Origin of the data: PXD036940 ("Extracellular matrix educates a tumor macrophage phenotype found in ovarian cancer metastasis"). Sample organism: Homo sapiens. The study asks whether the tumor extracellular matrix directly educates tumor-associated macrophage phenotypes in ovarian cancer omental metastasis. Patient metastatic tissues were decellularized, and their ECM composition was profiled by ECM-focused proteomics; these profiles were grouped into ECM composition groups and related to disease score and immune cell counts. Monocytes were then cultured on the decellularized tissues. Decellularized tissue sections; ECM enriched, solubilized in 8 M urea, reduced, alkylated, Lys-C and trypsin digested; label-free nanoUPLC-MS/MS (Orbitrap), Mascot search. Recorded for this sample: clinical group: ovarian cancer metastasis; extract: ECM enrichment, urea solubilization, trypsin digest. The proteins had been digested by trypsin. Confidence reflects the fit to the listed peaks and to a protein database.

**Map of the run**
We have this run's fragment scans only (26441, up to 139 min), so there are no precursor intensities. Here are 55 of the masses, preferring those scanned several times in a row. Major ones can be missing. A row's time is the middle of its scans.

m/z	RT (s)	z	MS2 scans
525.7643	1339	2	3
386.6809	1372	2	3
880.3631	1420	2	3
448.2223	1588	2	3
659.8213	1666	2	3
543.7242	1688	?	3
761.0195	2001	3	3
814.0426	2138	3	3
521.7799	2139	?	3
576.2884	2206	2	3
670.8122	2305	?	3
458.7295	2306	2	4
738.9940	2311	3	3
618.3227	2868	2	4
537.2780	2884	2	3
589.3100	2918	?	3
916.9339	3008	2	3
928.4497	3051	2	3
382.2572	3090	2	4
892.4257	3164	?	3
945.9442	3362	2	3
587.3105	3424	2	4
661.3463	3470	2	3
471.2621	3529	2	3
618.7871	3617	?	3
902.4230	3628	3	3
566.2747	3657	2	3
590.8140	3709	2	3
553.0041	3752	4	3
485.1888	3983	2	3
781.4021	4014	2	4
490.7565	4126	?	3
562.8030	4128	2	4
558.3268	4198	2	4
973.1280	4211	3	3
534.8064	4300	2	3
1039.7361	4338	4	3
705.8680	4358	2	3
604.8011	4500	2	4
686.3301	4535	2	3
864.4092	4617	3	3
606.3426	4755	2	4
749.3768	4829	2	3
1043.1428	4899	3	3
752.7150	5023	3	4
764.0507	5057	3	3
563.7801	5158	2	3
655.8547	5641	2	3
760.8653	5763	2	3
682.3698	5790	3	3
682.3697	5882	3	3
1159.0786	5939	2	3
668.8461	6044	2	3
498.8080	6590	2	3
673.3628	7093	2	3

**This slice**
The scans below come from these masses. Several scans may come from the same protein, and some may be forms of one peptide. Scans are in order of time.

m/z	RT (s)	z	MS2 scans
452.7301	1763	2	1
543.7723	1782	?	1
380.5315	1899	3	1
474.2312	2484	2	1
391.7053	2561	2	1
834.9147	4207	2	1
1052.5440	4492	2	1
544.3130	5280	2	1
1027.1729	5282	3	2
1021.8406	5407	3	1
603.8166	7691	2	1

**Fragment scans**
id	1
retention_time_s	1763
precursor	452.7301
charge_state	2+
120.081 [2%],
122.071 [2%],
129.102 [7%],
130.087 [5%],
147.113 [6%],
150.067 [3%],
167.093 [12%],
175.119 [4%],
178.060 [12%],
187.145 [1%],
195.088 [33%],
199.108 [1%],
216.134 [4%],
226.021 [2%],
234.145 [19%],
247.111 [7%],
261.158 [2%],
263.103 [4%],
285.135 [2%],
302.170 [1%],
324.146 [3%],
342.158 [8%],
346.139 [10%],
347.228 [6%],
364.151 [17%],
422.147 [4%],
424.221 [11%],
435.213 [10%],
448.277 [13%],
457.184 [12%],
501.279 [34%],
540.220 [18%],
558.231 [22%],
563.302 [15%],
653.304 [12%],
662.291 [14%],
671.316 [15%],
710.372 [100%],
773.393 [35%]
Sequences that fit:
1) GHFDTLSK, probability 99%
Protein: Protein S100-A12 (S100A12, P80511)
Identified fragments: 120.081 -> immonium F, 129.102 -> y(1)-H2O, 130.087 -> y(1)-NH3, 147.113 -> y(1), 167.093 -> a(2), 195.088 -> b(2), 216.134 -> y(2)-H2O, 234.145 -> y(2), 263.103 -> int(FD), 285.135 -> int(HF), 302.170 -> int(TLS), 324.146 -> b(3)-H2O, 342.158 -> b(3), 346.139 -> int(FDT-H2O), 347.228 -> y(3), 364.151 -> int(FDT), 424.221 -> y(7)(2+), 448.277 -> y(4), 457.184 -> b(4), 540.220 -> b(5)-H2O, 558.231 -> b(5), 563.302 -> y(5), 653.304 -> b(6)-H2O, 671.316 -> b(6), 710.372 -> y(6)

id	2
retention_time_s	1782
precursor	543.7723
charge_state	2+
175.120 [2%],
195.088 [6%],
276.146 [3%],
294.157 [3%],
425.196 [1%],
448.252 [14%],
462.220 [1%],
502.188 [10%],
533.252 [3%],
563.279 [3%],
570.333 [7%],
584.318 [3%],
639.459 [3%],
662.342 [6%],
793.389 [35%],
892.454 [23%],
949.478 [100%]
Sequences that fit:
1) HGVMVDATTR, probability 99%
Protein: Ankyrin-1 (ANK1, P16157)
Identified fragments: 175.120 -> y(1), 195.088 -> b(2), 276.146 -> b(3)-H2O, 294.157 -> b(3), 425.196 -> b(4), 448.252 -> y(4), 563.279 -> y(5), 662.342 -> y(6), 793.389 -> y(7), 892.454 -> y(8), 949.478 -> y(9)

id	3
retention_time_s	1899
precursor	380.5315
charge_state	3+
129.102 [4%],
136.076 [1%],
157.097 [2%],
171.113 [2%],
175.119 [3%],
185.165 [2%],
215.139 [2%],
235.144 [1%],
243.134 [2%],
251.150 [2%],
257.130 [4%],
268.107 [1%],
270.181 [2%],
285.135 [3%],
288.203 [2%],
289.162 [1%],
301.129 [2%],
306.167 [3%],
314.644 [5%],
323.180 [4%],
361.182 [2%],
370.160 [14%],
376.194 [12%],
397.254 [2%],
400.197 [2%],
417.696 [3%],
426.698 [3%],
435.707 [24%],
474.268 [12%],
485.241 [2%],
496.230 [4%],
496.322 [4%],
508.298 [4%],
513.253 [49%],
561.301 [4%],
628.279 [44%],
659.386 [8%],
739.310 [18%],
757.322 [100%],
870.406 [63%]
Sequences that fit:
1) LGVIEDHSNR, probability 99%
Protein: Endoplasmin (HSP90B1, P14625) (or a close relative)
Identified fragments: 129.102 -> int(GV-CO), 157.097 -> int(GV), 171.113 -> b(2), 175.119 -> y(1), 215.139 -> int(IE-CO), 243.134 -> int(IE), 257.130 -> y(4)(2+), 270.181 -> b(3), 289.162 -> y(2), 314.644 -> y(5)(2+), 370.160 -> y(6)-H2O(2+), 376.194 -> y(3), 426.698 -> y(7)-H2O(2+), 435.707 -> y(7)(2+), 485.241 -> y(8)(2+), 496.230 -> y(4)-NH3, 513.253 -> y(4), 628.279 -> y(5), 739.310 -> y(6)-H2O, 757.322 -> y(6), 870.406 -> y(7)

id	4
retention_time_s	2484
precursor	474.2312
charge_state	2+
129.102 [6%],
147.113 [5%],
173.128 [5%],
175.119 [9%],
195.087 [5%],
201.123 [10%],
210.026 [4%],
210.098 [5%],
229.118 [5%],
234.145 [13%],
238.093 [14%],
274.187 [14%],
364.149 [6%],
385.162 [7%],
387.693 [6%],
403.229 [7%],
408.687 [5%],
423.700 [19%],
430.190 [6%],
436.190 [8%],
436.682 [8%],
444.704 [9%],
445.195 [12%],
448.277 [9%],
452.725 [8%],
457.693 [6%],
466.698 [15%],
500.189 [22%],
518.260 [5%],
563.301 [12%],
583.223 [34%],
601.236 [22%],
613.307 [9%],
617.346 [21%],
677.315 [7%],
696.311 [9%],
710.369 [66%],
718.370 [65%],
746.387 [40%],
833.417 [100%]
Against scan 1, the neutral mass is about 43.00 Da heavier. Recurring here: scan 1's y(1), y(2), y(4), y(5) and y(6). Moved by the same mass: scan 1's b(2) to 238.093, b(3) to 385.162, b(4) to 500.189, b(5) to 601.236.
Sequences that fit:
1) (+43.01)-GHFDTLSK, probability 85%
Protein: Protein S100-A12 (S100A12, P80511)
Identified fragments: 129.102 -> y(1)-H2O, 147.113 -> y(1), 210.098 -> a(2), 234.145 -> y(2), 238.093 -> b(2), 364.149 -> int(FDT), 385.162 -> b(3), 448.277 -> y(4), 500.189 -> b(4), 563.301 -> y(5), 583.223 -> b(5)-H2O, 601.236 -> b(5), 696.311 -> b(6)-H2O, 710.369 -> y(6)

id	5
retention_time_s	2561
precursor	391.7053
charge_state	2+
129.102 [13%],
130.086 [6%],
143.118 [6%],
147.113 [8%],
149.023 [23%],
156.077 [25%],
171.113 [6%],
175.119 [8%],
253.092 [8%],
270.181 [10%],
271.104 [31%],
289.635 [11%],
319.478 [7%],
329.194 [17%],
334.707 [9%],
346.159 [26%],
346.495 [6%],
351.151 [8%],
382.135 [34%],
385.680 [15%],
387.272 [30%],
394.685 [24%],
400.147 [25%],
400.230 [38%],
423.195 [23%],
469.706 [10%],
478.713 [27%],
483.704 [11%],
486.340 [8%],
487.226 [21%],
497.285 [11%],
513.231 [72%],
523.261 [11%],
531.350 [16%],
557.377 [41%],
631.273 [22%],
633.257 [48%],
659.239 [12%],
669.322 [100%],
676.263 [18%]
Compared with scan 3, this peptide measures about 357.18 Da lighter. Recurring here: scan 3's b(2) and b(3). Moved by the same mass: scan 3's y(4) to 156.077 (y(1) here), y(5) to 271.104 (y(2) here), y(6) to 400.147 (y(3) here), y(7) to 513.231 (y(4) here).
Sequences that fit:
1) LGVIEDH, probability 99%
Protein: Endoplasmin (HSP90B1, P14625) (or a close relative)
Identified fragments: 143.118 -> a(2), 156.077 -> y(1), 171.113 -> b(2), 253.092 -> y(2)-H2O, 270.181 -> b(3), 271.104 -> y(2), 382.135 -> y(3)-H2O, 400.147 -> y(3), 513.231 -> y(4), 669.322 -> y(6)

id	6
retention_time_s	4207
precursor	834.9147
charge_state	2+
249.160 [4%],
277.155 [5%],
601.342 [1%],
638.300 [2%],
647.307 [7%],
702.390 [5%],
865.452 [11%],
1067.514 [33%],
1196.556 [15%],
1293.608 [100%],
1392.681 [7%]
Sequences that fit:
1) YLVPESDYTNNVVR, probability 99%
Protein: Protein-lysine 6-oxidase (LOX, P28300)
Identified fragments: 249.160 -> a(2), 277.155 -> b(2), 601.342 -> y(5), 638.300 -> y(11)-H2O(2+), 647.307 -> y(11)(2+), 702.390 -> y(6), 865.452 -> y(7), 1067.514 -> y(9), 1196.556 -> y(10), 1293.608 -> y(11), 1392.681 -> y(12)

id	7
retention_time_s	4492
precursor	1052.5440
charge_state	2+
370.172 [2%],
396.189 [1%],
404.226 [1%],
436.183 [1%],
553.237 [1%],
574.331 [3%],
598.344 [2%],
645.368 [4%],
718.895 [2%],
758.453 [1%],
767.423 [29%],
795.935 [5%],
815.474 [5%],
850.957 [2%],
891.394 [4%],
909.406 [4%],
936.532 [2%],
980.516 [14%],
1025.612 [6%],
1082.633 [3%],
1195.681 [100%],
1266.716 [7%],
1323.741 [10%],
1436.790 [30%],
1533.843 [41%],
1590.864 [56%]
Sequences that fit:
1) GSP(+15.99)GAQGPP(+15.99)GAP(+15.99)GPLGIAGITGAR, probability 50%
Protein: Collagen alpha-1(III) chain (COL3A1, P02461), if the peptide is right
Identified fragments: 370.172 -> int(P(+15.99)GAQ), 396.189 -> int(QGPP(+15.99)), 404.226 -> y(4), 553.237 -> b(7)-H2O, 574.331 -> y(6), 598.344 -> y(13)(2+), 645.368 -> y(7), 718.895 -> y(16)(2+), 758.453 -> y(8), 767.423 -> y(17)(2+), 795.935 -> y(18)(2+), 815.474 -> y(9), 850.957 -> y(19)-H2O(2+), 891.394 -> b(11)-H2O, 909.406 -> b(11), 980.516 -> y(22)(2+), 1025.612 -> y(11), 1082.633 -> y(12), 1195.681 -> y(13), 1266.716 -> y(14), 1323.741 -> y(15), 1436.790 -> y(16), 1533.843 -> y(17), 1590.864 -> y(18)

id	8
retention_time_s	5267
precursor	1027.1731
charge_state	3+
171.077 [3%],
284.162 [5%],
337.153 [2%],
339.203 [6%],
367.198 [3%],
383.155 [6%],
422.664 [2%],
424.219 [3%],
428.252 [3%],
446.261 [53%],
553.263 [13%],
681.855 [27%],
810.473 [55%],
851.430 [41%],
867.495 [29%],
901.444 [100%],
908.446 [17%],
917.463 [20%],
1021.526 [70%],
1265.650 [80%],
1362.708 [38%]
Sequences that fit:
1) GIP(+15.99)GPVGEQGLP(+15.99)GSP(+15.99)GPDGPPGPM(+15.99)GPP(+15.99)GLP(+15.99)GLK, probability 20%
2) GIP(+15.99)GPVGEQGLP(+15.99)GSP(+15.99)GPDGPP(+15.99)GPMGP(+15.99)P(+15.99)GLPGLK, probability 15%
Same sequence; the site is what is uncertain.
Protein: Collagen alpha-1(V) chain (COL5A1, P20908), if the peptide is right
Identified fragments, assuming the first: 171.077 -> int(P(+15.99)G), 284.162 -> b(3), 367.198 -> int(P(+15.99)GPV), 383.155 -> int(P(+15.99)GPD), 424.219 -> int(P(+15.99)GPVG), 553.263 -> int(P(+15.99)GPVGE), 681.855 -> y(14)(2+), 810.473 -> y(8), 851.430 -> b(9), 867.495 -> y(9), 901.444 -> y(19)(2+), 908.446 -> b(10), 1021.526 -> b(11), 1265.650 -> y(13), 1362.708 -> y(14)

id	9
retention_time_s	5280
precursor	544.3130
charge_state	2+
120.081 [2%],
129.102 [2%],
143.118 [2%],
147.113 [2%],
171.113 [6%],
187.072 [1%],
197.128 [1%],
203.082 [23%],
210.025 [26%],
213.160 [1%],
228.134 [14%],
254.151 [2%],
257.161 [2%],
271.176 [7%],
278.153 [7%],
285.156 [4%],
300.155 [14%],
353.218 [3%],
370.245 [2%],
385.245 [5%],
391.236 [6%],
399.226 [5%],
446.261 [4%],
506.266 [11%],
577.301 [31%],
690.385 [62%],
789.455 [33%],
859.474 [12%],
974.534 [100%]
Sequences that fit:
1) LGGAVLADIMK, probability 99%
Protein: Actin-related protein 2 (ACTR2, P61160)
Identified fragments: 129.102 -> y(1)-H2O, 143.118 -> a(2), 147.113 -> y(1), 171.113 -> b(2), 187.072 -> int(AD), 213.160 -> int(VL), 228.134 -> b(3), 278.153 -> y(2), 285.156 -> int(GGAV), 300.155 -> int(LAD), 391.236 -> y(3), 399.226 -> int(VLAD), 506.266 -> y(4), 577.301 -> y(5), 690.385 -> y(6), 789.455 -> y(7), 974.534 -> y(10)

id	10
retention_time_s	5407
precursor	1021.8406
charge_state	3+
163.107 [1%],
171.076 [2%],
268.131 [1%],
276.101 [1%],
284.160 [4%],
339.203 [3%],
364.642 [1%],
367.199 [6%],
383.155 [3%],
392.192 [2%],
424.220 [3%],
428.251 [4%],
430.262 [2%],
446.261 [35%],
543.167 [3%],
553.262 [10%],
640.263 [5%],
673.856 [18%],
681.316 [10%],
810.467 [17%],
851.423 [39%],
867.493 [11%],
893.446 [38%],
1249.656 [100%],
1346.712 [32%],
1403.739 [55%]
Sequences that fit:
1) GIP(+15.99)GPVGEQGLP(+15.99)GSP(+15.99)GPDGPPGPMGPP(+15.99)GLP(+15.99)GLK, probability 35%
Protein: Collagen alpha-1(V) chain (COL5A1, P20908), if the peptide is right
Identified fragments: 171.076 -> int(P(+15.99)G), 284.160 -> b(3), 367.199 -> int(P(+15.99)GPV), 383.155 -> int(P(+15.99)GPD), 424.220 -> int(P(+15.99)GPVG), 430.262 -> y(4), 553.262 -> int(P(+15.99)GPVGE), 673.856 -> y(14)(2+), 810.467 -> y(8), 851.423 -> b(9), 867.493 -> y(9), 893.446 -> y(19)(2+), 1249.656 -> y(13), 1346.712 -> y(14), 1403.739 -> y(15)

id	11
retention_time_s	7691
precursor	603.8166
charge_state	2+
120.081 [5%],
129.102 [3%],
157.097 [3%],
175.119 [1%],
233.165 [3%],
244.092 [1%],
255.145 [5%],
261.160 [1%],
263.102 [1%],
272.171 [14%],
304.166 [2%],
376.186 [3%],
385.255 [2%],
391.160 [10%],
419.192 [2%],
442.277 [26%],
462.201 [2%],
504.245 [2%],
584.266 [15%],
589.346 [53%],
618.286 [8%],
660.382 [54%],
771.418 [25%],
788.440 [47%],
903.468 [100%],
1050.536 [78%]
Sequences that fit:
1) (+43.01)-LFDQAFGLPR, probability 90%
Protein: Heat shock protein beta-1 (HSPB1, P04792)
Identified fragments: 120.081 -> immonium F, 129.102 -> a(1), 157.097 -> b(1), 175.119 -> y(1), 244.092 -> int(DQ), 255.145 -> y(2)-NH3, 263.102 -> int(FD), 272.171 -> y(2), 304.166 -> b(2), 385.255 -> y(3), 391.160 -> int(FDQ), 419.192 -> b(3), 442.277 -> y(4), 462.201 -> int(FDQA), 589.346 -> y(5), 618.286 -> b(5), 660.382 -> y(6), 771.418 -> y(7)-NH3, 788.440 -> y(7), 903.468 -> y(8), 1050.536 -> y(9)

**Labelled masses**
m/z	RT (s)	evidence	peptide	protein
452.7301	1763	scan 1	GHFDTLSK	S100A12
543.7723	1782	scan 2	HGVMVDATTR	ANK1
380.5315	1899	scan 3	LGVIEDHSNR	HSP90B1 (or a close relative)
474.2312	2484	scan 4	(+43.01)-GHFDTLSK	S100A12
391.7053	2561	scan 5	LGVIEDH	HSP90B1 (or a close relative)
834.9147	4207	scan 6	YLVPESDYTNNVVR	LOX
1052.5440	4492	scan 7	GSP(+15.99)GAQGPP(+15.99)GAP(+15.99)GPLGIAGITGAR (uncertain)	COL3A1, if the peptide is right
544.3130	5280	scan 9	LGGAVLADIMK	ACTR2
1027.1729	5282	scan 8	GIP(+15.99)GPVGEQGLP(+15.99)GSP(+15.99)GPDGPPGPM(+15.99)GPP(+15.99)GLP(+15.99)GLK (only a guess)	COL5A1, if the peptide is right
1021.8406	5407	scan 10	GIP(+15.99)GPVGEQGLP(+15.99)GSP(+15.99)GPDGPPGPMGPP(+15.99)GLP(+15.99)GLK (only a guess)	COL5A1, if the peptide is right
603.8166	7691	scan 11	(+43.01)-LFDQAFGLPR	HSPB1

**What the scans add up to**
- Scans 3 and 5: 2 peptides of Endoplasmin (HSP90B1, P14625). These scans cover residues 494-503 of its 803 residues. Each could also come from a close relative.